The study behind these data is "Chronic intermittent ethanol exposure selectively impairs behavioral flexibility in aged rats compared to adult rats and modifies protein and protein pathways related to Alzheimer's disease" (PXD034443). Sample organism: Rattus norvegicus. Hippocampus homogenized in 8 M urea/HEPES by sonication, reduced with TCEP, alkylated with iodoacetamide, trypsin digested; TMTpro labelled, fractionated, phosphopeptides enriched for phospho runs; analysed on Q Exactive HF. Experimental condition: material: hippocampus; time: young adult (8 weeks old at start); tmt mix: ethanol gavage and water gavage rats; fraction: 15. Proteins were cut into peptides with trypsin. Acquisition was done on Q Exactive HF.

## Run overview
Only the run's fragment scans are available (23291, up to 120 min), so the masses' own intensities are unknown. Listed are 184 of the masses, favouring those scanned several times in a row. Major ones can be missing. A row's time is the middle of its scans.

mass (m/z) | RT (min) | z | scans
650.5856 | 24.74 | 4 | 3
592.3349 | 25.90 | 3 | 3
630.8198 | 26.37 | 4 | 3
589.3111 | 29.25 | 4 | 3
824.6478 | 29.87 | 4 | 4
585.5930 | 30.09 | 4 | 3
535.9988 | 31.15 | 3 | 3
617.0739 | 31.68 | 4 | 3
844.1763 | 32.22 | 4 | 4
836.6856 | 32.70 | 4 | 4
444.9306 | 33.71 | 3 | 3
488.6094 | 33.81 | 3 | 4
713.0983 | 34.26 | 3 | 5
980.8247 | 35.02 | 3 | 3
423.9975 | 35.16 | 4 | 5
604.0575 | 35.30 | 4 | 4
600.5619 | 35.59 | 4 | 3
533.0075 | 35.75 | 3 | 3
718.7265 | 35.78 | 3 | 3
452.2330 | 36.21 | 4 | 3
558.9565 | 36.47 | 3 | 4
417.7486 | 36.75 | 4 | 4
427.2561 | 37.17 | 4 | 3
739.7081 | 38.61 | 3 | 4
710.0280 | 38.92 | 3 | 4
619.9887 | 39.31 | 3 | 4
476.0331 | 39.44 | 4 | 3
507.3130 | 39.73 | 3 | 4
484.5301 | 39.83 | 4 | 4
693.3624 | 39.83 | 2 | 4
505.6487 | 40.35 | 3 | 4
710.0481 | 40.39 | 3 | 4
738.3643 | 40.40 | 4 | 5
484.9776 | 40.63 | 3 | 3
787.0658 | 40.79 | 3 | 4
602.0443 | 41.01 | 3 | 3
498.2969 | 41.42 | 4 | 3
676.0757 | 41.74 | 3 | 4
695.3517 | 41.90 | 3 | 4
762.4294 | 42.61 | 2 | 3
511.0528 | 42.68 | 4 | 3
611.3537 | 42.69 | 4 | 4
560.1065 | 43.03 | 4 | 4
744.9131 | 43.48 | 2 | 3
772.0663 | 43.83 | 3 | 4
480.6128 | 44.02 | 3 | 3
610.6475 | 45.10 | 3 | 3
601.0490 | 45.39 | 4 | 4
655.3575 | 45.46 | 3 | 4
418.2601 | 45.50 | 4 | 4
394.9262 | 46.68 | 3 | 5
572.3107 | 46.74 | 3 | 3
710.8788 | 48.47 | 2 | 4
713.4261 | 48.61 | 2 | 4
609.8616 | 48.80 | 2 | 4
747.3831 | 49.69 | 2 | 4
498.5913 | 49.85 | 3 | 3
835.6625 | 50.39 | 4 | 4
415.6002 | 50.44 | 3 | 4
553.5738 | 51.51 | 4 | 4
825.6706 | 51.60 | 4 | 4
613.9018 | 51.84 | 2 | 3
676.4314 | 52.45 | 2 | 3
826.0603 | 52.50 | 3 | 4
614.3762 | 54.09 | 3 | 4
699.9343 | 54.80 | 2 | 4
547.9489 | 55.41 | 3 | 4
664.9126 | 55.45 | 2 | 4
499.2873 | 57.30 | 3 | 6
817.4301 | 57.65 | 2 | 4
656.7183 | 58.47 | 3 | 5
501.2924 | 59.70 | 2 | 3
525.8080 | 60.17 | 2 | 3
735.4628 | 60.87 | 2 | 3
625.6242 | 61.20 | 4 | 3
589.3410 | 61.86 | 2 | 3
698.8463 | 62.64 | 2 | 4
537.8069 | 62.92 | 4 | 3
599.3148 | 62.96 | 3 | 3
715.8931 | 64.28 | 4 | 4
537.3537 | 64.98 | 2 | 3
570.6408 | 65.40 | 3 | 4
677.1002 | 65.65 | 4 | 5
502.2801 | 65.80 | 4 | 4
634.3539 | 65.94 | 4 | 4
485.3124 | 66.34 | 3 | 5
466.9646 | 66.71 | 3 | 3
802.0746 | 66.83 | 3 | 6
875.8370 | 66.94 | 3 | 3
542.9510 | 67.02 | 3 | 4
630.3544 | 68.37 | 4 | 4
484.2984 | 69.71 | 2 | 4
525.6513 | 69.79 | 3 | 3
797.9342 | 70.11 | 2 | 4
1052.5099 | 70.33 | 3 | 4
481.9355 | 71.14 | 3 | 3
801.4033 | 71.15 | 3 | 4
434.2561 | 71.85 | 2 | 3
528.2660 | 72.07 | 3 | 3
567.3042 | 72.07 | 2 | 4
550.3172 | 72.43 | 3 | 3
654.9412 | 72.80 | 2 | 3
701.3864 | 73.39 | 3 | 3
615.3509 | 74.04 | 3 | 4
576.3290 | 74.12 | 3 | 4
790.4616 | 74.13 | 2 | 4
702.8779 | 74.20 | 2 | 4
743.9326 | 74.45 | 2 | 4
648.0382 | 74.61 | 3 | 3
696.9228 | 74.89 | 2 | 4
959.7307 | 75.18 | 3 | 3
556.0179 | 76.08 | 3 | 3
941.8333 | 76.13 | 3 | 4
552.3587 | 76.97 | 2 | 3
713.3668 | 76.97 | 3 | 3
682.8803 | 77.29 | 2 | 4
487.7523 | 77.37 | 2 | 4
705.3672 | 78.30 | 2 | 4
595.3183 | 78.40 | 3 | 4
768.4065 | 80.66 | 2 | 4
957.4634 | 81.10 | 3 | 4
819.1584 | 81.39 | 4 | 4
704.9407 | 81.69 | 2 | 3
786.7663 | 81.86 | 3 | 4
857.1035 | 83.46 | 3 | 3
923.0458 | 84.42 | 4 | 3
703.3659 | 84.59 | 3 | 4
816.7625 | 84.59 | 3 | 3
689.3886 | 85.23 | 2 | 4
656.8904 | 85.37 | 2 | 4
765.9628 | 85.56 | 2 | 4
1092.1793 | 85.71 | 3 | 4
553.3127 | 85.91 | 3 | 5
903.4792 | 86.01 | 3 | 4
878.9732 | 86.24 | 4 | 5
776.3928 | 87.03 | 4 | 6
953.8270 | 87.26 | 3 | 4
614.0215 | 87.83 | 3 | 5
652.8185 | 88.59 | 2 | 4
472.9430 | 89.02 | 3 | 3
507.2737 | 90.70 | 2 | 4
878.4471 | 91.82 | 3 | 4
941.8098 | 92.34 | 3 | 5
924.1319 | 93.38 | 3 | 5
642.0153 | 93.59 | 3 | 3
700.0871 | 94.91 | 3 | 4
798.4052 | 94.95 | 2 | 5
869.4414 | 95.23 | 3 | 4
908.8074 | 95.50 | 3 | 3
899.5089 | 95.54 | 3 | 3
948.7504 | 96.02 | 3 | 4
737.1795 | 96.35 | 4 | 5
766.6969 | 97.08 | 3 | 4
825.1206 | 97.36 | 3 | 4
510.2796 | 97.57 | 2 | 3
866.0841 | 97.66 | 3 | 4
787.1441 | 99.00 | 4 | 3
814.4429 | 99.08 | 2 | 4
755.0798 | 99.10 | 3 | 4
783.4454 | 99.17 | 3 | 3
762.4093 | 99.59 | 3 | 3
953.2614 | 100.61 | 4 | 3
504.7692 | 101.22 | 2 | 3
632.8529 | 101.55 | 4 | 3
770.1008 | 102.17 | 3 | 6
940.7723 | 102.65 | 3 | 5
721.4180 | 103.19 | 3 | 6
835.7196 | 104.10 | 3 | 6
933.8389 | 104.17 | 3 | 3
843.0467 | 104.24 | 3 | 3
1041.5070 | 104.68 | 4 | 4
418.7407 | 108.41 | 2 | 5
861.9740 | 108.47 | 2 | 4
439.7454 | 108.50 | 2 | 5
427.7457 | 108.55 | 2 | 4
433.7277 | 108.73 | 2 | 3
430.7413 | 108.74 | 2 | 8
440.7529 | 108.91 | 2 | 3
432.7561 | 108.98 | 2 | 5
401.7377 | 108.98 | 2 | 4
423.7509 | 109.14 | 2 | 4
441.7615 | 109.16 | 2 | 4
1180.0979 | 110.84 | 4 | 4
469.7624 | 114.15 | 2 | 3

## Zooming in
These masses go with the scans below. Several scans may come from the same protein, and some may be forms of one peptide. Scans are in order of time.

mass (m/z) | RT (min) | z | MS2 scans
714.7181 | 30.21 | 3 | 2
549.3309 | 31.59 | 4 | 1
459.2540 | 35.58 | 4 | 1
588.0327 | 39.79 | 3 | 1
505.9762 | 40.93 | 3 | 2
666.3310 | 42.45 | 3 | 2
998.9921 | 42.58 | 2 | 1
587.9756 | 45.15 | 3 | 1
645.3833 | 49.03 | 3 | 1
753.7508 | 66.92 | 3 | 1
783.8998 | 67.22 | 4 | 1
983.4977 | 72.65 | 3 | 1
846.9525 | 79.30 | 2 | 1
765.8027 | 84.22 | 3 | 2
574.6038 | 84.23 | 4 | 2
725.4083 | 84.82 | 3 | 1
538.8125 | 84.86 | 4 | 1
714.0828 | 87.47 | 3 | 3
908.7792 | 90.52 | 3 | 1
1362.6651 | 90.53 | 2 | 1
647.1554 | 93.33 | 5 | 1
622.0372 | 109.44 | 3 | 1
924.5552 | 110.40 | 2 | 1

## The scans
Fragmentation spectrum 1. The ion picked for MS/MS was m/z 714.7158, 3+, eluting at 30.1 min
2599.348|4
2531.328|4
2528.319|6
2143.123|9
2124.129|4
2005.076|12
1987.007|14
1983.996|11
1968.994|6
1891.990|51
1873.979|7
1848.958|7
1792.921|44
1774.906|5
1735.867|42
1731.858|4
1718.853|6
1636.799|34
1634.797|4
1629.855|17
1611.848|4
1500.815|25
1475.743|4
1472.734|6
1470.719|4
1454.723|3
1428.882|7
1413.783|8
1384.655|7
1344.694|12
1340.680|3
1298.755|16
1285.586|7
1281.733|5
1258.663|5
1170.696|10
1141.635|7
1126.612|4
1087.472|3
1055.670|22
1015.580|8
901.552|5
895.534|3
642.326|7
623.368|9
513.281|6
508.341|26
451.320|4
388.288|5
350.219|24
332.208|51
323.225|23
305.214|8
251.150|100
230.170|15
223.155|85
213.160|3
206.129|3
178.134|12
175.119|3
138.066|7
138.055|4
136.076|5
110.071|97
Assignments: 451.320 -> y1 | 508.341 -> y2 | 623.368 -> y3 | 1055.670 -> y4 | 1170.696 -> y5 | 1298.755 -> y6 | 1413.783 -> y7 | 1500.815 -> y8 | 1629.855 -> y9 | 1792.921 -> y10 | 1891.990 -> y11 | 2005.076 -> y12 | 251.150 -> b2 | 350.219 -> b3 | 513.281 -> b4 | 642.326 -> b5 | 1087.472 -> b9 | 1634.797 -> b11 | 1281.733 -> y6-NH3 | 1611.848 -> y9-H2O | 1774.906 -> y10-H2O | 1873.979 -> y11-H2O | 332.208 -> b3-H2O | 223.155 -> a2 | 213.160 -> int LV | 110.071 -> immonium H | 136.076 -> immonium Y | 305.214 -> intact tag
Proposed peptides:
- HLVYESDQDK(+304.21)DGK(+304.21) [99%]

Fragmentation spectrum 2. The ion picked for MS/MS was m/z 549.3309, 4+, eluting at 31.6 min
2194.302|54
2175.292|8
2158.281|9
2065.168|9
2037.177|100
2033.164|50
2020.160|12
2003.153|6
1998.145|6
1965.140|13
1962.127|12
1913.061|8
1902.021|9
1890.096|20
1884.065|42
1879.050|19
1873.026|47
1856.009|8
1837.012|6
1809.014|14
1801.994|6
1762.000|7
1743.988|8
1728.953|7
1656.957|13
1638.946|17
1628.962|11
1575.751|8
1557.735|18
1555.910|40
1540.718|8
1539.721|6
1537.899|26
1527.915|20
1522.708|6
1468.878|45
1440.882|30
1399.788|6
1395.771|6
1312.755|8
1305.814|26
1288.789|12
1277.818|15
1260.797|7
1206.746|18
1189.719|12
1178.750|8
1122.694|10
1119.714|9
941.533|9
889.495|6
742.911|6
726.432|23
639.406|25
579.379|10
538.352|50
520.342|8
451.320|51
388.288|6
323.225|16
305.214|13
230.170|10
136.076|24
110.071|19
Assignments: 451.320 -> y1 | 538.352 -> y2 | 639.406 -> y3 | 726.432 -> y4 | 889.495 -> y5 | 1119.714 -> b4 | 1206.746 -> b5 | 1305.814 -> b6 | 1468.878 -> b7 | 1555.910 -> b8 | 1656.957 -> b9 | 1743.988 -> b10 | 520.342 -> y2-H2O | 1189.719 -> b5-NH3 | 1288.789 -> b6-NH3 | 1537.899 -> b8-H2O | 1638.946 -> b9-H2O | 1178.750 -> a5 | 1277.818 -> a6 | 1440.882 -> a7 | 1527.915 -> a8 | 1628.962 -> a9 | 2194.302 -> precursor | 136.076 -> immonium Y | 305.214 -> intact tag
Proposed peptides:
- (+304.21)-K(+304.21)RPESVYSTSK(+304.21) [99%]

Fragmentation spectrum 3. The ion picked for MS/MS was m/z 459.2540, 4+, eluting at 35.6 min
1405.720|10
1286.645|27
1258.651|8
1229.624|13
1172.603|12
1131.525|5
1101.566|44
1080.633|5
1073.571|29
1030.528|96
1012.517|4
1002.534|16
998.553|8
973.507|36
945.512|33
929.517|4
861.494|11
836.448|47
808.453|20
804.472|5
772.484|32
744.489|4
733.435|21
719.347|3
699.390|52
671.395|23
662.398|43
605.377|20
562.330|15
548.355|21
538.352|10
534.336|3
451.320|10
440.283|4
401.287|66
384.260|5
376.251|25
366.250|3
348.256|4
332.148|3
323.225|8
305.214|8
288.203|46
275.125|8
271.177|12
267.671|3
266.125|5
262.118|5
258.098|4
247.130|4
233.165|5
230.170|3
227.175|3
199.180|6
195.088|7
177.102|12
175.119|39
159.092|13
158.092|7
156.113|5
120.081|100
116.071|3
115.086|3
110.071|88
Assignments: 175.119 -> y1 | 288.203 -> y2 | 401.287 -> y3 | 548.355 -> y4 | 605.377 -> y5 | 662.398 -> y6 | 733.435 -> y7 | 804.472 -> y8 | 861.494 -> y9 | 998.553 -> y10 | 376.251 -> b1 | 562.330 -> b2 | 699.390 -> b3 | 836.448 -> b4 | 973.507 -> b5 | 1030.528 -> b6 | 1101.566 -> b7 | 1172.603 -> b8 | 1229.624 -> b9 | 1286.645 -> b10 | 158.092 -> y1-NH3 | 271.177 -> y2-NH3 | 384.260 -> y3-NH3 | 1012.517 -> b6-H2O | 348.256 -> a1 | 534.336 -> a2 | 671.395 -> a3 | 808.453 -> a4 | 945.512 -> a5 | 1002.534 -> a6 | 1073.571 -> a7 | 1258.651 -> a10 | 195.088 -> int HG | 199.180 -> int LL-CO | 227.175 -> int LL | 247.130 -> int HH-CO | 262.118 -> int GGF | 266.125 -> int HGA | 275.125 -> int HH | 332.148 -> int HHG | 110.071 -> immonium H | 120.081 -> immonium F | 159.092 -> immonium W | 305.214 -> intact tag
Proposed peptides:
- (+304.21)-AWHHHGAAGGFLLR [99%]

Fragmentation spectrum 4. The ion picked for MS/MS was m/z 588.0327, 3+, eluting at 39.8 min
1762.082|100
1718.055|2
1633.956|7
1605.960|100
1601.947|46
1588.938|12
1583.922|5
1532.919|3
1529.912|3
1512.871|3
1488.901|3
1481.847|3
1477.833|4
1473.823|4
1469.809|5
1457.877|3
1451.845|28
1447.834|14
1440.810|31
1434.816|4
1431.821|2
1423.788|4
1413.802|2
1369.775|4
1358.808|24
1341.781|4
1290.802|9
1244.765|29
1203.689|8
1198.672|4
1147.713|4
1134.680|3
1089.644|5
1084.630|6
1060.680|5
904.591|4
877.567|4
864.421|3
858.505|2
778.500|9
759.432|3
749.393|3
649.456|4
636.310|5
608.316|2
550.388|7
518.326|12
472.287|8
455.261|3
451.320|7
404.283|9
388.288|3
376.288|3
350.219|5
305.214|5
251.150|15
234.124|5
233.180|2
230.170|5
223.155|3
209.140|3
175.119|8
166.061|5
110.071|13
Assignments: 175.119 -> y1 | 472.287 -> y4 | 904.591 -> y5 | 1060.680 -> y7 | 1147.713 -> y8 | 1244.765 -> y9 | 1358.808 -> y10 | 404.283 -> b1 | 518.326 -> b2 | 759.432 -> b5 | 858.505 -> b6 | 1290.802 -> b7 | 1488.901 -> b9 | 455.261 -> y4-NH3 | 1341.781 -> y10-NH3 | 376.288 -> a1 | 1762.082 -> precursor | 305.214 -> intact tag
Proposed peptides:
- (+304.21)-VNPSGVK(+304.21)PTVR [99%]

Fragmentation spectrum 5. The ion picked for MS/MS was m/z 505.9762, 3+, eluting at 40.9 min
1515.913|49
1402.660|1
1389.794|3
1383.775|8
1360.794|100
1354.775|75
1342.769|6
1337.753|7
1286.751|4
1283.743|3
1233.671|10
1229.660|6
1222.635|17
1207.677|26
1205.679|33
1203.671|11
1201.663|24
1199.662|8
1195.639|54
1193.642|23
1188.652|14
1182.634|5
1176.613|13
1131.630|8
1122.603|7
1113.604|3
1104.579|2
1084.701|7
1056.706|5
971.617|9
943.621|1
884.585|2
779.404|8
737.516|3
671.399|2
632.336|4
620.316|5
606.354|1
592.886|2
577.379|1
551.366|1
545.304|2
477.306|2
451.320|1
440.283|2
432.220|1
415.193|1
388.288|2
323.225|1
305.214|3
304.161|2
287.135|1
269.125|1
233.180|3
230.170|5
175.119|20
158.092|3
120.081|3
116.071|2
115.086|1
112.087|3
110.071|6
Assignments: 175.119 -> y1 | 304.161 -> y2 | 432.220 -> y3 | 545.304 -> y4 | 632.336 -> y5 | 779.404 -> y6 | 737.516 -> b1 | 884.585 -> b2 | 971.617 -> b3 | 1084.701 -> b4 | 671.399 -> b6++ | 158.092 -> y1-NH3 | 287.135 -> y2-NH3 | 415.193 -> y3-NH3 | 477.306 -> b3-H2O++ | 943.621 -> a3 | 1056.706 -> a4 | 1515.913 -> precursor | 112.087 -> immonium R-NH3 | 120.081 -> immonium F | 305.214 -> intact tag
Proposed peptides:
- (+304.21)-K(+304.21)FSLQER [90%]

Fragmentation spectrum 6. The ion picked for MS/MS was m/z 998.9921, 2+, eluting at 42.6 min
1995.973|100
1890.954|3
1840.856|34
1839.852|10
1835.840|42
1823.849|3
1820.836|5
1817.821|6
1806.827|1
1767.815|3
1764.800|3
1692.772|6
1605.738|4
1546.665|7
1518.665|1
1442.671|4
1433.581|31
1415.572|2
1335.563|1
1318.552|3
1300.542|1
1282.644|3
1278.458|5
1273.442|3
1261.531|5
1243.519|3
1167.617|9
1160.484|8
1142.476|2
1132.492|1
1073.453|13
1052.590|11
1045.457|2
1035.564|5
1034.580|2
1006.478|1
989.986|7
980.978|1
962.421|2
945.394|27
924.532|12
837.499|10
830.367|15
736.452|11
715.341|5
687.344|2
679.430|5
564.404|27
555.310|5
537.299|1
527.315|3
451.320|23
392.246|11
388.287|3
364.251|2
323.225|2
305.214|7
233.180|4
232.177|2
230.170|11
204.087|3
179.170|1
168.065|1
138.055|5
Assignments: 451.320 -> y1 | 564.404 -> y2 | 679.430 -> y3 | 736.452 -> y4 | 837.499 -> y5 | 924.532 -> y6 | 1052.590 -> y7 | 1167.617 -> y8 | 1282.644 -> y9 | 1442.671 -> y10 | 1605.738 -> y11 | 392.246 -> b1 | 555.310 -> b2 | 715.341 -> b3 | 830.367 -> b4 | 945.394 -> b5 | 1073.453 -> b6 | 1160.484 -> b7 | 1261.531 -> b8 | 1318.552 -> b9 | 1433.581 -> b10 | 1546.665 -> b11 | 1034.580 -> y7-H2O | 1035.564 -> y7-NH3 | 537.299 -> b2-H2O | 1142.476 -> b7-H2O | 1243.519 -> b8-H2O | 1300.542 -> b9-H2O | 1415.572 -> b10-H2O | 364.251 -> a1 | 527.315 -> a2 | 687.344 -> a3 | 1045.457 -> a6 | 1132.492 -> a7 | 1518.665 -> a11 | 989.986 -> precursor-H2O++ | 305.214 -> intact tag
Proposed peptides:
- (+304.21)-SYC(+57.02)N(+0.98)DQSTGDIK(+304.21) [99%]

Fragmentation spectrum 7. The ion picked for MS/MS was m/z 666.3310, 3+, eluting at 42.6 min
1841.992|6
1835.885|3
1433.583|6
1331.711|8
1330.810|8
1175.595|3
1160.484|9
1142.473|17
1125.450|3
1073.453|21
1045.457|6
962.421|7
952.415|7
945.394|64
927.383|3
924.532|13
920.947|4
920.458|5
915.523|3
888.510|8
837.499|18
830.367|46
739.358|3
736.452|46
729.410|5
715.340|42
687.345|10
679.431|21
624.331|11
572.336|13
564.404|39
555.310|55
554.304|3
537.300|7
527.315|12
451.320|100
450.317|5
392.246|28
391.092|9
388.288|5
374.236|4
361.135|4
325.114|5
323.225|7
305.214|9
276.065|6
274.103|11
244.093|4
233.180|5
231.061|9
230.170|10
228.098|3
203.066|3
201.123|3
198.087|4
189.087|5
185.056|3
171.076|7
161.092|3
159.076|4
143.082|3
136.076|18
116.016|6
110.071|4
The same neutral mass as scan 6, in a different charge state and at about the same time. Recurring here: scan 6's b7, b10, y1, y2, y3, y4, y5 and y6.
Assignments: 451.320 -> y1 | 564.404 -> y2 | 679.431 -> y3 | 736.452 -> y4 | 837.499 -> y5 | 924.532 -> y6 | 392.246 -> b1 | 555.310 -> b2 | 715.340 -> b3 | 830.367 -> b4 | 945.394 -> b5 | 1073.453 -> b6 | 1160.484 -> b7 | 1433.583 -> b10 | 537.300 -> b2-H2O | 927.383 -> b5-H2O | 1142.473 -> b7-H2O | 527.315 -> a2 | 687.345 -> a3 | 1045.457 -> a6 | 159.076 -> int TG | 161.092 -> int ST-CO | 171.076 -> int ST-H2O | 189.087 -> int ST | 203.066 -> int N(+0.98)D-CO | 231.061 -> int N(+0.98)D | 244.093 -> int DQ | 274.103 -> int TGD | 276.065 -> int C(+57.02)N(+0.98) | 361.135 -> int STGD | 391.092 -> int C(+57.02)N(+0.98)D | 136.076 -> immonium Y | 305.214 -> intact tag
Proposed peptides:
- (+304.21)-SYC(+57.02)N(+0.98)DQSTGDIK(+304.21) [99%]

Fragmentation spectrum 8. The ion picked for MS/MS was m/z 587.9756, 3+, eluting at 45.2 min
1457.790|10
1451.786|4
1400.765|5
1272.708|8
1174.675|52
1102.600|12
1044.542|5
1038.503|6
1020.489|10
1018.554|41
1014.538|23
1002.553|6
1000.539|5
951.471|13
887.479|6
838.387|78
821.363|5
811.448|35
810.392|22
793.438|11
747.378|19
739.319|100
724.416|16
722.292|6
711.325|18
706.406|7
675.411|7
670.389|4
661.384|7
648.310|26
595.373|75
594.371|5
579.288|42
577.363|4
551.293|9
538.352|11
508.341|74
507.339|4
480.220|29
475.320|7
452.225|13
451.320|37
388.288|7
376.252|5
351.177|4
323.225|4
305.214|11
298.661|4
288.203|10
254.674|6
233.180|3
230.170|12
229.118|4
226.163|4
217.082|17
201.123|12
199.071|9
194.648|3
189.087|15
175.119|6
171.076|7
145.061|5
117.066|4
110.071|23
Assignments: 451.320 -> y1 | 226.163 -> y1++ | 508.341 -> y2 | 254.674 -> y2++ | 595.373 -> y3 | 724.416 -> y4 | 811.448 -> y5 | 229.118 -> b2 | 480.220 -> b4 | 579.288 -> b5 | 739.319 -> b6 | 838.387 -> b7 | 951.471 -> b8 | 1038.503 -> b9 | 577.363 -> y3-H2O | 706.406 -> y4-H2O | 793.438 -> y5-H2O | 722.292 -> b6-NH3 | 821.363 -> b7-NH3 | 1020.489 -> b9-H2O | 201.123 -> a2 | 452.225 -> a4 | 551.293 -> a5 | 711.325 -> a6 | 810.392 -> a7 | 117.066 -> int SG-CO | 145.061 -> int SG | 189.087 -> int SE-CO | 199.071 -> int SE-H2O | 217.082 -> int SE | 351.177 -> int NHV | 110.071 -> immonium H | 305.214 -> intact tag
Proposed peptides:
- DLNHVC(+57.02)VISESGK(+304.21) [99%]

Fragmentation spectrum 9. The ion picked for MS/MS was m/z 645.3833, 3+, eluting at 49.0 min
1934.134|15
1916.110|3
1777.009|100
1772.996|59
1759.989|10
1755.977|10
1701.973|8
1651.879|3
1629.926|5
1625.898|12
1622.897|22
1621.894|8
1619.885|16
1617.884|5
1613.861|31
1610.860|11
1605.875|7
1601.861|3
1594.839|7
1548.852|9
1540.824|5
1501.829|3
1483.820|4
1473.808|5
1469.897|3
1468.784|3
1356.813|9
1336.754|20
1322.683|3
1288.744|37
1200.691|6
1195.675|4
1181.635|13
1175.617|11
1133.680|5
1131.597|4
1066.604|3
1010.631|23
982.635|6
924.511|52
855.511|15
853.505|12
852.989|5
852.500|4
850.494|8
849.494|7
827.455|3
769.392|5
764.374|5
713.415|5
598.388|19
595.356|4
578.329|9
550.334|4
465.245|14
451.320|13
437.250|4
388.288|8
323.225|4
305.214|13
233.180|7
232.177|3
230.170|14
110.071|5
Assignments: 451.320 -> y1 | 598.388 -> y2 | 713.415 -> y3 | 827.455 -> y4 | 924.511 -> y5 | 1356.813 -> y6 | 1469.897 -> y7 | 465.245 -> b1 | 578.329 -> b2 | 1010.631 -> b3 | 1336.754 -> b6 | 1483.820 -> b7 | 437.250 -> a1 | 550.334 -> a2 | 982.635 -> a3 | 1934.134 -> precursor | 305.214 -> intact tag
Proposed peptides:
- (+304.21)-C(+57.02)IK(+304.21)PNDFK(+304.21) [99%]

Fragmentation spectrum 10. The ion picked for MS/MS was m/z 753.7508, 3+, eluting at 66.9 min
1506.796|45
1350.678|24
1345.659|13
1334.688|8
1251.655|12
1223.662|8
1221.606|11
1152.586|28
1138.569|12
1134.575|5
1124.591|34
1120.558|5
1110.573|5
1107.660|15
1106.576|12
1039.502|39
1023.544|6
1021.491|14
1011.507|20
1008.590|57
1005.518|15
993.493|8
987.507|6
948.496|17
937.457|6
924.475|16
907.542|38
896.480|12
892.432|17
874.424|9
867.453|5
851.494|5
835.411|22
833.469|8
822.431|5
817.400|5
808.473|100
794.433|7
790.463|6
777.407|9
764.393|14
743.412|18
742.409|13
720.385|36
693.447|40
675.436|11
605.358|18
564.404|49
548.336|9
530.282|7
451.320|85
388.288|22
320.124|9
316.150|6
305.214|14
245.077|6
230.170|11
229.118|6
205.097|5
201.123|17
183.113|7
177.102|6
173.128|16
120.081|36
Assignments: 451.320 -> y1 | 564.404 -> y2 | 693.447 -> y3 | 808.473 -> y4 | 907.542 -> y5 | 1008.590 -> y6 | 1107.660 -> y7 | 229.118 -> b2 | 833.469 -> b5 | 948.496 -> b6 | 1005.518 -> b7 | 1152.586 -> b8 | 1251.655 -> b9 | 675.436 -> y3-H2O | 790.463 -> y4-H2O | 987.507 -> b7-H2O | 1134.575 -> b8-H2O | 1334.688 -> b10-H2O | 201.123 -> a2 | 1124.591 -> a8 | 1223.662 -> a9 | 177.102 -> int GF-CO | 205.097 -> int GF | 245.077 -> int DE | 316.150 -> int TVD | 320.124 -> int DGF | 548.336 -> int DK(+304.21) | 605.358 -> int GDK(+304.21) | 720.385 -> int DGDK(+304.21) | 120.081 -> immonium F | 305.214 -> intact tag
Proposed peptides:
- IDGDK(+304.21)DGFVTVDELK(+304.21) [99%]

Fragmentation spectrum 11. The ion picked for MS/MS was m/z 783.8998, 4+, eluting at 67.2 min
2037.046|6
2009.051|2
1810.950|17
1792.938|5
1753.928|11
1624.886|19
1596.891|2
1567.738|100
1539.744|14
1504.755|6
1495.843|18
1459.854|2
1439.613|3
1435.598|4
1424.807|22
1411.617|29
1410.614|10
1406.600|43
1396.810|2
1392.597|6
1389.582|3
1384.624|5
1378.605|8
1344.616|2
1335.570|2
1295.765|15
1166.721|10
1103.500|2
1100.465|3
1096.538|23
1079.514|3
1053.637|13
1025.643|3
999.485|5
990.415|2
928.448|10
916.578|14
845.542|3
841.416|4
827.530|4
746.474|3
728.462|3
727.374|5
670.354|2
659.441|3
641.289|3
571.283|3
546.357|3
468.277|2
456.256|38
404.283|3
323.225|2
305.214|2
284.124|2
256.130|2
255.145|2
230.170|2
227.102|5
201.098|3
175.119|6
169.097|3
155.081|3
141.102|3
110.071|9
Assignments: 175.119 -> y1 | 456.256 -> y4 | 571.283 -> y5 | 670.354 -> y6 | 727.374 -> y7 | 841.416 -> y8 | 928.448 -> y9 | 999.485 -> y10 | 1096.538 -> y11 | 404.283 -> b1 | 546.357 -> b3 | 659.441 -> b4 | 746.474 -> b5 | 845.542 -> b6 | 916.578 -> b7 | 1053.637 -> b8 | 1166.721 -> b9 | 1295.765 -> b10 | 1424.807 -> b11 | 1495.843 -> b12 | 1624.886 -> b13 | 1753.928 -> b14 | 1810.950 -> b15 | 2037.046 -> b17 | 255.145 -> y2-NH3 | 1079.514 -> y11-NH3 | 728.462 -> b5-H2O | 827.530 -> b6-H2O | 1792.938 -> b15-H2O | 1025.643 -> a8 | 1396.810 -> a11 | 1596.891 -> a13 | 2009.051 -> a17 | 141.102 -> int PA-CO | 155.081 -> int GP | 169.097 -> int PA | 227.102 -> int PE | 256.130 -> int PAS | 284.124 -> int EGP | 110.071 -> immonium H | 305.214 -> intact tag
Proposed peptides:
- (+304.21)-VAAISVAHLEEAEEGPEPASNGVDPSPR [99%]

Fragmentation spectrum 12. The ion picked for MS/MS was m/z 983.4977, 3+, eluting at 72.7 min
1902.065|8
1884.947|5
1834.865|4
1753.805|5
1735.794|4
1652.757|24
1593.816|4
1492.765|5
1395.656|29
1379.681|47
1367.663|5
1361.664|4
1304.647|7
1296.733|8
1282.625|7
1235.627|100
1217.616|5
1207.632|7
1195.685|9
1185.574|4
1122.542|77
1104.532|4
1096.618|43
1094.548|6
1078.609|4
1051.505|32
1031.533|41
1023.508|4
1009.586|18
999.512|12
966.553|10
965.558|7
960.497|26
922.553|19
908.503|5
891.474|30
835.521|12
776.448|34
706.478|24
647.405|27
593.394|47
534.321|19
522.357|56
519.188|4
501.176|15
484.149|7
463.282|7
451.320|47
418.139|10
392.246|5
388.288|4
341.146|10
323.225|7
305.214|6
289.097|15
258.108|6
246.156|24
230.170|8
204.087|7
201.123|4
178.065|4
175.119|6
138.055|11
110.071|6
Assignments: 451.320 -> y1 | 522.357 -> y2 | 593.394 -> y3 | 706.478 -> y4 | 835.521 -> y5 | 922.553 -> y6 | 1009.586 -> y7 | 1096.618 -> y8 | 1195.685 -> y9 | 1296.733 -> y10 | 392.246 -> b1 | 463.282 -> b2 | 534.321 -> b3 | 647.405 -> b4 | 776.448 -> b5 | 891.474 -> b6 | 1051.505 -> b7 | 1122.542 -> b8 | 1235.627 -> b9 | 1395.656 -> b10 | 1652.757 -> b12 | 1753.805 -> b13 | 1078.609 -> y8-H2O | 1104.532 -> b8-H2O | 1217.616 -> b9-H2O | 1735.794 -> b13-H2O | 1834.865 -> b14-H2O | 1023.508 -> a7 | 1094.548 -> a8 | 1207.632 -> a9 | 1367.663 -> a10 | 201.123 -> int TV | 258.108 -> int QE | 289.097 -> int C(+57.02)Q | 418.139 -> int C(+57.02)QE | 519.188 -> int C(+57.02)QET | 305.214 -> intact tag
Proposed peptides:
- (+304.21)-SAALEDC(+57.02)ALC(+57.02)QETVSSSELAAK(+304.21) [99%]

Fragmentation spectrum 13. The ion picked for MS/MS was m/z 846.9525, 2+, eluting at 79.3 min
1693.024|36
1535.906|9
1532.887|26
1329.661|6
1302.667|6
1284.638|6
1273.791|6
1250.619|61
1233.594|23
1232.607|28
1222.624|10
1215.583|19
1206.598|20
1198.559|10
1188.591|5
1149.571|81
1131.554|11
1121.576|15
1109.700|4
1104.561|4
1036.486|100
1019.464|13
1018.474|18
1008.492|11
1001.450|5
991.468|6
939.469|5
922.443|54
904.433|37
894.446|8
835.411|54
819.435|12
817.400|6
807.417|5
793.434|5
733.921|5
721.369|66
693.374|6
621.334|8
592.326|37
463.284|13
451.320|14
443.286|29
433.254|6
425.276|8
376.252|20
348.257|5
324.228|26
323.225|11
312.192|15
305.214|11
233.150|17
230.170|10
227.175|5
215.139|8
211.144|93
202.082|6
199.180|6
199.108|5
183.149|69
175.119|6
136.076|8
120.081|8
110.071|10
Assignments: 233.150 -> y2 | 443.286 -> y4 | 376.252 -> b1 | 463.284 -> b2 | 592.326 -> b3 | 721.369 -> b4 | 835.411 -> b5 | 922.443 -> b6 | 1036.486 -> b7 | 1149.571 -> b8 | 1250.619 -> b9 | 215.139 -> y2-H2O | 425.276 -> y4-H2O | 817.400 -> b5-H2O | 904.433 -> b6-H2O | 1018.474 -> b7-H2O | 1019.464 -> b7-NH3 | 1131.554 -> b8-H2O | 1232.607 -> b9-H2O | 1233.594 -> b9-NH3 | 1329.661 -> b10-H2O | 348.257 -> a1 | 693.374 -> a4 | 807.417 -> a5 | 894.446 -> a6 | 1008.492 -> a7 | 1121.576 -> a8 | 1222.624 -> a9 | 183.149 -> int PL-CO | 199.108 -> int TP | 199.180 -> int LI-CO | 202.082 -> int NS | 211.144 -> int PL | 227.175 -> int LI | 312.192 -> int LTP | 324.228 -> int PLI | 305.214 -> intact tag
Proposed peptides:
- (+304.21)-ASEENSNLTPLIT [99%]

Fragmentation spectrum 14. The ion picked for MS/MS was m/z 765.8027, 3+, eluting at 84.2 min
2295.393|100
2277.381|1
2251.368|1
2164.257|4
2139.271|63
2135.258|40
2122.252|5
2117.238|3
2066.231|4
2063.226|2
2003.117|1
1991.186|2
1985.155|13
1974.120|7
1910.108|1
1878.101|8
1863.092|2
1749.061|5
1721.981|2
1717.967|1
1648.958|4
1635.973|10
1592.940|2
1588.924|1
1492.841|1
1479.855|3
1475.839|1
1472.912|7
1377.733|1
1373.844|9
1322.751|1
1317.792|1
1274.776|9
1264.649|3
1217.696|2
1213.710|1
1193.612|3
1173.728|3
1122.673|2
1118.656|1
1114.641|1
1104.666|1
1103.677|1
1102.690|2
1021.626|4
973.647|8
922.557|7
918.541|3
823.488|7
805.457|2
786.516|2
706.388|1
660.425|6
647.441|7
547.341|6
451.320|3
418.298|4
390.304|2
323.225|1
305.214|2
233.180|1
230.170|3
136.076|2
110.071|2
Assignments: 451.320 -> y1 | 647.441 -> y3 | 973.647 -> y6 | 1102.690 -> y7 | 1173.728 -> y8 | 1274.776 -> y9 | 1373.844 -> y10 | 1472.912 -> y11 | 1635.973 -> y12 | 1749.061 -> y13 | 1878.101 -> y14 | 418.298 -> b1 | 547.341 -> b2 | 660.425 -> b3 | 823.488 -> b4 | 922.557 -> b5 | 1021.626 -> b6 | 1122.673 -> b7 | 1322.751 -> b9 | 1648.958 -> b12 | 786.516 -> y4-NH3 | 1104.666 -> b7-H2O | 390.304 -> a1 | 2295.393 -> precursor | 136.076 -> immonium Y | 305.214 -> intact tag
Proposed peptides:
- (+304.21)-LEIYVVTAEGLRPVK(+304.21) [99%]

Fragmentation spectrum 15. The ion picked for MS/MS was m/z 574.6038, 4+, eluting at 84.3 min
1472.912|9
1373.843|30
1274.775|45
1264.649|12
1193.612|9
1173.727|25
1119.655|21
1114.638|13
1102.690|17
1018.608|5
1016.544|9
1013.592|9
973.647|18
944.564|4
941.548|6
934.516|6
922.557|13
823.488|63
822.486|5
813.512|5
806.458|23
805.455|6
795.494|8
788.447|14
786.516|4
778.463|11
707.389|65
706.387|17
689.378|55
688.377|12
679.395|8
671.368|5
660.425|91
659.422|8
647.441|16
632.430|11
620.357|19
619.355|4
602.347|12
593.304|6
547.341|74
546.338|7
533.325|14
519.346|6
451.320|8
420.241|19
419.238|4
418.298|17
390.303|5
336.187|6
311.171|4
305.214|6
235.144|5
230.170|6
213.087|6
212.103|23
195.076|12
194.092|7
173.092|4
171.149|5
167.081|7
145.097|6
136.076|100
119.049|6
The same neutral mass as scan 14, at another charge and at about the same time. The peaks in common include scan 14's y1, y3, y6, y7, y8, y9, y10 and y11.
Assignments: 451.320 -> y1 | 647.441 -> y3 | 973.647 -> y6 | 1102.690 -> y7 | 1173.727 -> y8 | 1274.775 -> y9 | 1373.843 -> y10 | 1472.912 -> y11 | 418.298 -> b1 | 547.341 -> b2 | 660.425 -> b3 | 823.488 -> b4 | 922.557 -> b5 | 786.516 -> y4-NH3 | 390.303 -> a1 | 519.346 -> a2 | 632.430 -> a3 | 795.494 -> a4 | 145.097 -> int TA-CO | 173.092 -> int TA | 136.076 -> immonium Y | 305.214 -> intact tag
Proposed peptides:
- (+304.21)-LEIYVVTAEGLRPVK(+304.21) [99%]

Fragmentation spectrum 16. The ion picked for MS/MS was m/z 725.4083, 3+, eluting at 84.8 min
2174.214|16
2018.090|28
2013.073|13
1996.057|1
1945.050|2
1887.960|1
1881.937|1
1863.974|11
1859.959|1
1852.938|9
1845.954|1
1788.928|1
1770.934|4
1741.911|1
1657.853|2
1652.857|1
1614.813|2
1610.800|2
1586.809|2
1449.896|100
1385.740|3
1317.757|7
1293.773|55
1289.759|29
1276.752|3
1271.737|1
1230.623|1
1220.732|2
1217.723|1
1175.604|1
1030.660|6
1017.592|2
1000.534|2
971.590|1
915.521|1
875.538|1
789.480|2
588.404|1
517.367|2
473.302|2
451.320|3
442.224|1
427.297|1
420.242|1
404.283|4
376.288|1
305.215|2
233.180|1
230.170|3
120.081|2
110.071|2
Assignments: 451.320 -> y1 | 1175.604 -> y8 | 1385.740 -> y10 | 1586.809 -> y12 | 1657.853 -> y13 | 1770.934 -> y14 | 404.283 -> b1 | 517.367 -> b2 | 588.404 -> b3 | 789.480 -> b5 | 1652.857 -> b13 | 376.288 -> a1 | 2174.214 -> precursor | 305.215 -> intact tag
Proposed peptides:
- (+304.21)-VLASNPIMESIGNAK(+304.21) plus a sodium ion in place of a proton (+21.982 Da), site not determined [40%]

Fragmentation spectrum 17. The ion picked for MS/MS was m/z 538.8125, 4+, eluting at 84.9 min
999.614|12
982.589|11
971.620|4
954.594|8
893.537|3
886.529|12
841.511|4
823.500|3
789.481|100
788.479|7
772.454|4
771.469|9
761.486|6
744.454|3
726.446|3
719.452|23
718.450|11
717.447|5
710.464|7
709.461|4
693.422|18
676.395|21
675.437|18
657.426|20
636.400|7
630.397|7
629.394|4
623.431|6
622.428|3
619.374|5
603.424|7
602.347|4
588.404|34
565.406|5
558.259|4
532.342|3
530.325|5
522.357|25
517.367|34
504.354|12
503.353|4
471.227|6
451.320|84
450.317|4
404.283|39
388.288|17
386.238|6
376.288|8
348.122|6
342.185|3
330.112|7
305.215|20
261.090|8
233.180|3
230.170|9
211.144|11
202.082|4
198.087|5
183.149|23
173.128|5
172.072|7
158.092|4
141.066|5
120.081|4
Assignments: 451.320 -> y1 | 522.357 -> y2 | 636.400 -> y3 | 693.422 -> y4 | 893.537 -> y6 | 404.283 -> b1 | 517.367 -> b2 | 588.404 -> b3 | 675.437 -> b4 | 789.481 -> b5 | 886.529 -> b6 | 999.614 -> b7 | 619.374 -> y3-NH3 | 676.395 -> y4-NH3 | 657.426 -> b4-H2O | 771.469 -> b5-H2O | 772.454 -> b5-NH3 | 982.589 -> b7-NH3 | 376.288 -> a1 | 761.486 -> a5 | 971.620 -> a7 | 172.072 -> int GN | 183.149 -> int PI-CO | 202.082 -> int SN | 211.144 -> int PI | 261.090 -> int ME | 330.112 -> int MES-H2O | 342.185 -> int PIM | 348.122 -> int MES | 471.227 -> int PIME | 558.259 -> int PIMES | 305.215 -> intact tag
Proposed peptides:
- (+304.21)-VLASNPIMESIGNAK(+304.21) [99%]

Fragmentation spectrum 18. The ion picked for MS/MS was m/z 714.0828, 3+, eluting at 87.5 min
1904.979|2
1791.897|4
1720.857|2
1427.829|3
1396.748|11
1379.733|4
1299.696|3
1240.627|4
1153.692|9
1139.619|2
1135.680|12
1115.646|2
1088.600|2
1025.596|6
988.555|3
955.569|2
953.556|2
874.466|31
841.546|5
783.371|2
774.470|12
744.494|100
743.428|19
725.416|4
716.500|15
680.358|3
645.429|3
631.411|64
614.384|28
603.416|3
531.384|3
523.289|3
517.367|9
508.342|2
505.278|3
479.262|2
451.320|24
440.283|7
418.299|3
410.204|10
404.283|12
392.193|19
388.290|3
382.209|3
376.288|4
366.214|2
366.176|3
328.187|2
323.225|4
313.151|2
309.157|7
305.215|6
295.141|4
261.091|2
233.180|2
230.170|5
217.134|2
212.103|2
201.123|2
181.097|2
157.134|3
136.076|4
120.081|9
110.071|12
Assignments: 451.320 -> y1 | 614.384 -> y2 | 743.428 -> y3 | 874.466 -> y4 | 1088.600 -> y6 | 1299.696 -> y8 | 1396.748 -> y9 | 404.283 -> b1 | 517.367 -> b2 | 631.411 -> b3 | 744.494 -> b4 | 841.546 -> b5 | 1153.692 -> b8 | 725.416 -> y3-H2O | 1379.733 -> y9-NH3 | 1135.680 -> b8-H2O | 376.288 -> a1 | 603.416 -> a3 | 716.500 -> a4 | 212.103 -> int PN | 261.091 -> int ME | 295.141 -> int PNT-H2O | 309.157 -> int PPN | 313.151 -> int PNT | 410.204 -> int PPNT | 523.289 -> int PPNTI | 136.076 -> immonium Y | 305.215 -> intact tag
Proposed peptides:
- (+304.21)-VLNLPPNTIMEYK(+304.21) [99%]

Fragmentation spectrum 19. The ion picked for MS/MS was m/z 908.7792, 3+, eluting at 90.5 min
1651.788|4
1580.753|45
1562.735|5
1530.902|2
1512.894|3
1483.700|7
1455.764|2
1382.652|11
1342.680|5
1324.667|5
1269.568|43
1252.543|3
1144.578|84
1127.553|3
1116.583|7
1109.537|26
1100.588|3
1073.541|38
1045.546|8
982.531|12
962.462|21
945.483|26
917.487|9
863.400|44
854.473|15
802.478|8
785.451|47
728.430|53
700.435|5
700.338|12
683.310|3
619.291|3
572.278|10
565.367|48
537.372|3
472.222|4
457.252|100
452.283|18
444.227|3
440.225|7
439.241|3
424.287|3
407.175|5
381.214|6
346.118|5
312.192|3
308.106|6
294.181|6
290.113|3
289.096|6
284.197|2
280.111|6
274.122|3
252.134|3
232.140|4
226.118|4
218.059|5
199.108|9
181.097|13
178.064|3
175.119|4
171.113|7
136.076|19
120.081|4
Assignments: 175.119 -> y1 | 232.140 -> y2 | 457.252 -> y4 | 572.278 -> y5 | 700.338 -> y6 | 863.400 -> y7 | 962.462 -> y8 | 1109.537 -> y9 | 1269.568 -> y10 | 1382.652 -> y11 | 1483.700 -> y12 | 1580.753 -> y13 | 1651.788 -> y14 | 452.283 -> b1 | 565.367 -> b2 | 728.430 -> b3 | 785.451 -> b4 | 945.483 -> b5 | 1073.541 -> b6 | 1144.578 -> b7 | 1342.680 -> b9 | 1455.764 -> b10 | 439.241 -> y4-H2O | 440.225 -> y4-NH3 | 683.310 -> y6-NH3 | 1252.543 -> y10-NH3 | 1562.735 -> y13-H2O | 1127.553 -> b7-NH3 | 1324.667 -> b9-H2O | 424.287 -> a1 | 537.372 -> a2 | 700.435 -> a3 | 917.487 -> a5 | 1045.546 -> a6 | 1116.583 -> a7 | 171.113 -> int PT-CO | 181.097 -> int PT-H2O | 199.108 -> int PT | 218.059 -> int GC(+57.02) | 226.118 -> int PQ | 274.122 -> int IC(+57.02) | 280.111 -> int C(+57.02)F-CO | 289.096 -> int C(+57.02)Q | 294.181 -> int PTI-H2O | 308.106 -> int C(+57.02)F | 312.192 -> int PTI | 346.118 -> int GC(+57.02)Q | 407.175 -> int C(+57.02)FV | 472.222 -> int PTIC(+57.02) | 619.291 -> int PTIC(+57.02)F | 120.081 -> immonium F | 136.076 -> immonium Y
Proposed peptides:
- (+304.21)-FLYGC(+57.02)QAPTIC(+57.02)FVYQDPQGR [99%]

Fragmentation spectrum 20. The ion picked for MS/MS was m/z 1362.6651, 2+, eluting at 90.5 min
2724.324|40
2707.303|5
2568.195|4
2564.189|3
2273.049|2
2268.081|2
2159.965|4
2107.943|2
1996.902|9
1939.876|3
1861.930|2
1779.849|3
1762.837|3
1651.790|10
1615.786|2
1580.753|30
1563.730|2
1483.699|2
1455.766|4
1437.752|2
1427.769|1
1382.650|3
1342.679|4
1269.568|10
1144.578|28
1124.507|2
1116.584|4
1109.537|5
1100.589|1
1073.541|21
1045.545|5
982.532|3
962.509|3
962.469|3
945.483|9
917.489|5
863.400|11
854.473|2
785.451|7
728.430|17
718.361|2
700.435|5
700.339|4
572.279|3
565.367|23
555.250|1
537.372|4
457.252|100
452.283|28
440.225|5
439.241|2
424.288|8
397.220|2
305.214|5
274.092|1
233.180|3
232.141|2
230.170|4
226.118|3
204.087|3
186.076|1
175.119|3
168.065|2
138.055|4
The same neutral mass as scan 19, at another charge and at about the same time. Shared peaks include that scan's y7, y8, y9, y10, y11, y12, y13 and y14.
Assignments: 175.119 -> y1 | 232.141 -> y2 | 457.252 -> y4 | 572.279 -> y5 | 700.339 -> y6 | 863.400 -> y7 | 962.469 -> y8 | 1109.537 -> y9 | 1269.568 -> y10 | 1382.650 -> y11 | 1483.699 -> y12 | 1580.753 -> y13 | 1651.790 -> y14 | 1779.849 -> y15 | 1939.876 -> y16 | 1996.902 -> y17 | 2159.965 -> y18 | 2273.049 -> y19 | 452.283 -> b1 | 565.367 -> b2 | 728.430 -> b3 | 785.451 -> b4 | 945.483 -> b5 | 1073.541 -> b6 | 1144.578 -> b7 | 1342.679 -> b9 | 1455.766 -> b10 | 1615.786 -> b11 | 1861.930 -> b13 | 2268.081 -> b16 | 439.241 -> y4-H2O | 440.225 -> y4-NH3 | 555.250 -> y5-NH3 | 1563.730 -> y13-NH3 | 1437.752 -> b10-H2O | 424.288 -> a1 | 537.372 -> a2 | 700.435 -> a3 | 917.489 -> a5 | 1045.545 -> a6 | 1116.584 -> a7 | 1427.769 -> a10 | 2724.324 -> precursor | 226.118 -> int PQ | 718.361 -> int PTIC(+57.02)FV | 305.214 -> intact tag
Proposed peptides:
- (+304.21)-FLYGC(+57.02)QAPTIC(+57.02)FVYQDPQGR [99%]

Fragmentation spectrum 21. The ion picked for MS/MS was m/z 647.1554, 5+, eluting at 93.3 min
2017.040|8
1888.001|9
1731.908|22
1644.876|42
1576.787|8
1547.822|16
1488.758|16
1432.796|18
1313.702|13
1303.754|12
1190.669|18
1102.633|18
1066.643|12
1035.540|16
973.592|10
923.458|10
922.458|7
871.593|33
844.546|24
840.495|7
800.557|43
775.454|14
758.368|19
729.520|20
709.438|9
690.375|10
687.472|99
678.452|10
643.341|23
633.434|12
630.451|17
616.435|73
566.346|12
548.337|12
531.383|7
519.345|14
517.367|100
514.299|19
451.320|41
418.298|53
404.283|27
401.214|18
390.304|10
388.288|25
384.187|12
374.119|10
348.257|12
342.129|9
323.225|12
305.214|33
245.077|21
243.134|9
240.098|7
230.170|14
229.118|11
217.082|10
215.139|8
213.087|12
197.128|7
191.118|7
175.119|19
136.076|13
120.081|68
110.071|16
Assignments: 175.119 -> y1 | 401.214 -> y3 | 514.299 -> y4 | 643.341 -> y5 | 758.368 -> y6 | 1190.669 -> y7 | 1303.754 -> y8 | 1432.796 -> y9 | 1547.822 -> y10 | 1644.876 -> y11 | 1731.908 -> y12 | 1888.001 -> y14 | 2017.040 -> y15 | 418.298 -> b1 | 517.367 -> b2 | 616.435 -> b3 | 729.520 -> b4 | 844.546 -> b5 | 973.592 -> b6 | 1102.633 -> b7 | 384.187 -> y3-NH3 | 390.304 -> a1 | 213.087 -> int PD | 215.139 -> int EL-CO | 217.082 -> int DE-CO | 229.118 -> int LD | 243.134 -> int EL | 245.077 -> int DE | 342.129 -> int PDE | 374.119 -> int DEE | 548.337 -> int K(+304.21)D | 305.214 -> intact tag
Proposed peptides:
- (+304.21)-LVVLDEELEGVSPDELK(+304.21)DELPER [99%]

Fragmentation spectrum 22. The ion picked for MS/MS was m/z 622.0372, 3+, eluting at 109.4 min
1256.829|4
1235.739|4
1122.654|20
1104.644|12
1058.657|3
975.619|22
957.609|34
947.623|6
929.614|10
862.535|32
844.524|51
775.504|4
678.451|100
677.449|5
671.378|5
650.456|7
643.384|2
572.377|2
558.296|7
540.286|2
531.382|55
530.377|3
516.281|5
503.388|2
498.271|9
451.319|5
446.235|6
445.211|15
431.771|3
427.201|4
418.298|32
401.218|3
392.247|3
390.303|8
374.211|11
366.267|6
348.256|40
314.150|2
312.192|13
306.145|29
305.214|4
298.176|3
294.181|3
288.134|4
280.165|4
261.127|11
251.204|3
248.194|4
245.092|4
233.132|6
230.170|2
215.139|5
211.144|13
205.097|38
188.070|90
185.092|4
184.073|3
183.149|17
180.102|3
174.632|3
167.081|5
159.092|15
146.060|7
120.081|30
Assignments: 205.097 -> y1 | 306.145 -> y2 | 516.281 -> y4 | 418.298 -> b1 | 531.382 -> b2 | 678.451 -> b3 | 775.504 -> b4 | 862.535 -> b5 | 975.619 -> b6 | 1122.654 -> b7 | 1235.739 -> b8 | 288.134 -> y2-H2O | 401.218 -> y3-H2O | 498.271 -> y4-H2O | 844.524 -> b5-H2O | 957.609 -> b6-H2O | 1058.657 -> b7-CH4SO | 1104.644 -> b7-H2O | 390.303 -> a1 | 503.388 -> a2 | 650.456 -> a3 | 947.623 -> a6 | 167.081 -> int PS-H2O | 183.149 -> int LP-CO | 185.092 -> int PS | 211.144 -> int LP | 215.139 -> int LT | 233.132 -> int IM(+15.99)-CO | 261.127 -> int IM(+15.99) | 280.165 -> int PSI-H2O | 294.181 -> int PLT-H2O | 298.176 -> int PSI | 312.192 -> int PLT | 374.211 -> int IM(+15.99)L | 445.211 -> int PSIM(+15.99) | 558.296 -> int PSIM(+15.99)L | 671.378 -> int PSIM(+15.99)LL | 120.081 -> immonium F | 159.092 -> immonium W | 305.214 -> intact tag
Proposed peptides:
- (+304.21)-IIFPSIM(+15.99)LLPLTW [99%]

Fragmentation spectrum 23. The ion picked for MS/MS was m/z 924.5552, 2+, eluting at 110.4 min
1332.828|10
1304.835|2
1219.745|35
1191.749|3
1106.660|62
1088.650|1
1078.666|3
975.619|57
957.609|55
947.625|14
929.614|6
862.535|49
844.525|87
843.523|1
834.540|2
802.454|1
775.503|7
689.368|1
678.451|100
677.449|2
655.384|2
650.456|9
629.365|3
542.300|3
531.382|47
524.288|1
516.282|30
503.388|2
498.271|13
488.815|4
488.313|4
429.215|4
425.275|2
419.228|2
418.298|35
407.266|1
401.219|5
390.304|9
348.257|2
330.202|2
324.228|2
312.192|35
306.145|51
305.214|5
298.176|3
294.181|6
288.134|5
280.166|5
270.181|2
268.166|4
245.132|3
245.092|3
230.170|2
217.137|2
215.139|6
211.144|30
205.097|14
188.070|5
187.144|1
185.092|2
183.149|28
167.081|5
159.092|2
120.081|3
Relative to scan 22, this peptide measures about 15.99 Da lighter. Shared peaks include scan 22's b2, b3, b4, b5, b6, y1, y2 and y4. Shifted by that mass: scan 22's b7 to 1106.660, b8 to 1219.745.
Assignments: 205.097 -> y1 | 306.145 -> y2 | 419.228 -> y3 | 516.282 -> y4 | 629.365 -> y5 | 418.298 -> b1 | 531.382 -> b2 | 678.451 -> b3 | 775.503 -> b4 | 862.535 -> b5 | 975.619 -> b6 | 1106.660 -> b7 | 1219.745 -> b8 | 1332.828 -> b9 | 288.134 -> y2-H2O | 401.219 -> y3-H2O | 498.271 -> y4-H2O | 844.525 -> b5-H2O | 957.609 -> b6-H2O | 1088.650 -> b7-H2O | 390.304 -> a1 | 503.388 -> a2 | 650.456 -> a3 | 834.540 -> a5 | 947.625 -> a6 | 1078.666 -> a7 | 1191.749 -> a8 | 1304.835 -> a9 | 167.081 -> int PS-H2O | 183.149 -> int LP-CO | 185.092 -> int PS | 187.144 -> int LT-CO | 211.144 -> int LP | 215.139 -> int LT | 217.137 -> int IM-CO | 245.132 -> int IM | 280.166 -> int PSI-H2O | 294.181 -> int PLT-H2O | 298.176 -> int PSI | 312.192 -> int PLT | 324.228 -> int LLP | 425.275 -> int LPLT | 429.215 -> int PSIM | 542.300 -> int PSIML | 655.384 -> int PSIMLL | 120.081 -> immonium F | 159.092 -> immonium W | 305.214 -> intact tag
Proposed peptides:
- (+304.21)-IIFPSIMLLPLTW [99%]

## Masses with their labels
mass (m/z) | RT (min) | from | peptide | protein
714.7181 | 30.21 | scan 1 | HLVYESDQDK(+304.21)DGK(+304.21) | Calu
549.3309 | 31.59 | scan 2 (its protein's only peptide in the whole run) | (+304.21)-K(+304.21)RPESVYSTSK(+304.21) | Dll1 (rests on one peptide)
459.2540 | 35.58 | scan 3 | (+304.21)-AWHHHGAAGGFLLR | Cnnm1
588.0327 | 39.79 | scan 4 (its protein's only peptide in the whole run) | (+304.21)-VNPSGVK(+304.21)PTVR | Klhdc4 (rests on one peptide)
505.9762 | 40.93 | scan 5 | (+304.21)-K(+304.21)FSLQER | Camkk1
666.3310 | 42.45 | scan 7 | (+304.21)-SYC(+57.02)N(+0.98)DQSTGDIK(+304.21) | Hprt1
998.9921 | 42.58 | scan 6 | (+304.21)-SYC(+57.02)N(+0.98)DQSTGDIK(+304.21) | Hprt1
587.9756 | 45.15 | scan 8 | DLNHVC(+57.02)VISESGK(+304.21) | Hprt1
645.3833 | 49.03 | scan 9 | (+304.21)-C(+57.02)IK(+304.21)PNDFK(+304.21) | Myo5a
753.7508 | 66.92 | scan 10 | IDGDK(+304.21)DGFVTVDELK(+304.21) | Calu
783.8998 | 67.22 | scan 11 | (+304.21)-VAAISVAHLEEAEEGPEPASNGVDPSPR | a variant or close relative of Camkk1
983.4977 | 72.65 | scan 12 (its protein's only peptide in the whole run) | (+304.21)-SAALEDC(+57.02)ALC(+57.02)QETVSSSELAAK(+304.21) | Zfyve28 (rests on one peptide)
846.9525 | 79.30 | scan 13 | (+304.21)-ASEENSNLTPLIT | Cnnm1
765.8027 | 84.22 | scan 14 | (+304.21)-LEIYVVTAEGLRPVK(+304.21) | Ddb1
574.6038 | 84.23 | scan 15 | (+304.21)-LEIYVVTAEGLRPVK(+304.21) | Ddb1
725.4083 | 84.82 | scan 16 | (+304.21)-VLASNPIMESIGNAK(+304.21) with a sodium ion in place of a proton (+21.982 Da); the site is not settled (only a guess) | Myo5a, if the peptide is right
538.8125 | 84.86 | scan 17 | (+304.21)-VLASNPIMESIGNAK(+304.21) | Myo5a
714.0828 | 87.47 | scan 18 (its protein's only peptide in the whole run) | (+304.21)-VLNLPPNTIMEYK(+304.21) | Eif4e2 (rests on one peptide)
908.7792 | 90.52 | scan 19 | (+304.21)-FLYGC(+57.02)QAPTIC(+57.02)FVYQDPQGR | Ddb1
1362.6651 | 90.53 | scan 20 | (+304.21)-FLYGC(+57.02)QAPTIC(+57.02)FVYQDPQGR | Ddb1
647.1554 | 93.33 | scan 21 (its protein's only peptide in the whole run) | (+304.21)-LVVLDEELEGVSPDELK(+304.21)DELPER | Gmfb (rests on one peptide)
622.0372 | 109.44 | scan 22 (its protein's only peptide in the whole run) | (+304.21)-IIFPSIM(+15.99)LLPLTW | Mt-nd4 (rests on one peptide)
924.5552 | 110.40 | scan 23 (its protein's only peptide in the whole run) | (+304.21)-IIFPSIMLLPLTW | Mt-nd4 (rests on one peptide)

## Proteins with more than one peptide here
- Scans 1 and 10: 2 peptides of Calumenin (Calu, G3V6S3). These scans cover residues 80-94 and 272-284 of its 315 residues.
- Scans 3 and 13: 2 peptides of Metal transporter (Cnnm1, A0A8I6G7K3). These scans cover residues 193-206 and 958-970 of its 970 residues.
- Scans 5 and 11: 2 peptides of Calcium/calmodulin-dependent protein kinase kinase 1 (Camkk1, P97756) or of its close relatives.
- Scans 6, 7 and 8: 2 peptides of Hypoxanthine-guanine phosphoribosyltransferase (Hprt1, P27605). These scans cover residues 104-115 and 201-213 of its 218 residues.
- Scans 9 and 17: 2 peptides of Unconventional myosin-Va (Myo5a, Q9QYF3). These scans cover residues 196-210 and 660-667 of its 1828 residues. Scan 16 may belong here too.
- Scans 14, 15, 19 and 20: 2 peptides of DNA damage-binding protein 1 (Ddb1, Q9ESW0). These scans cover residues 39-53 and 169-188 of its 1140 residues.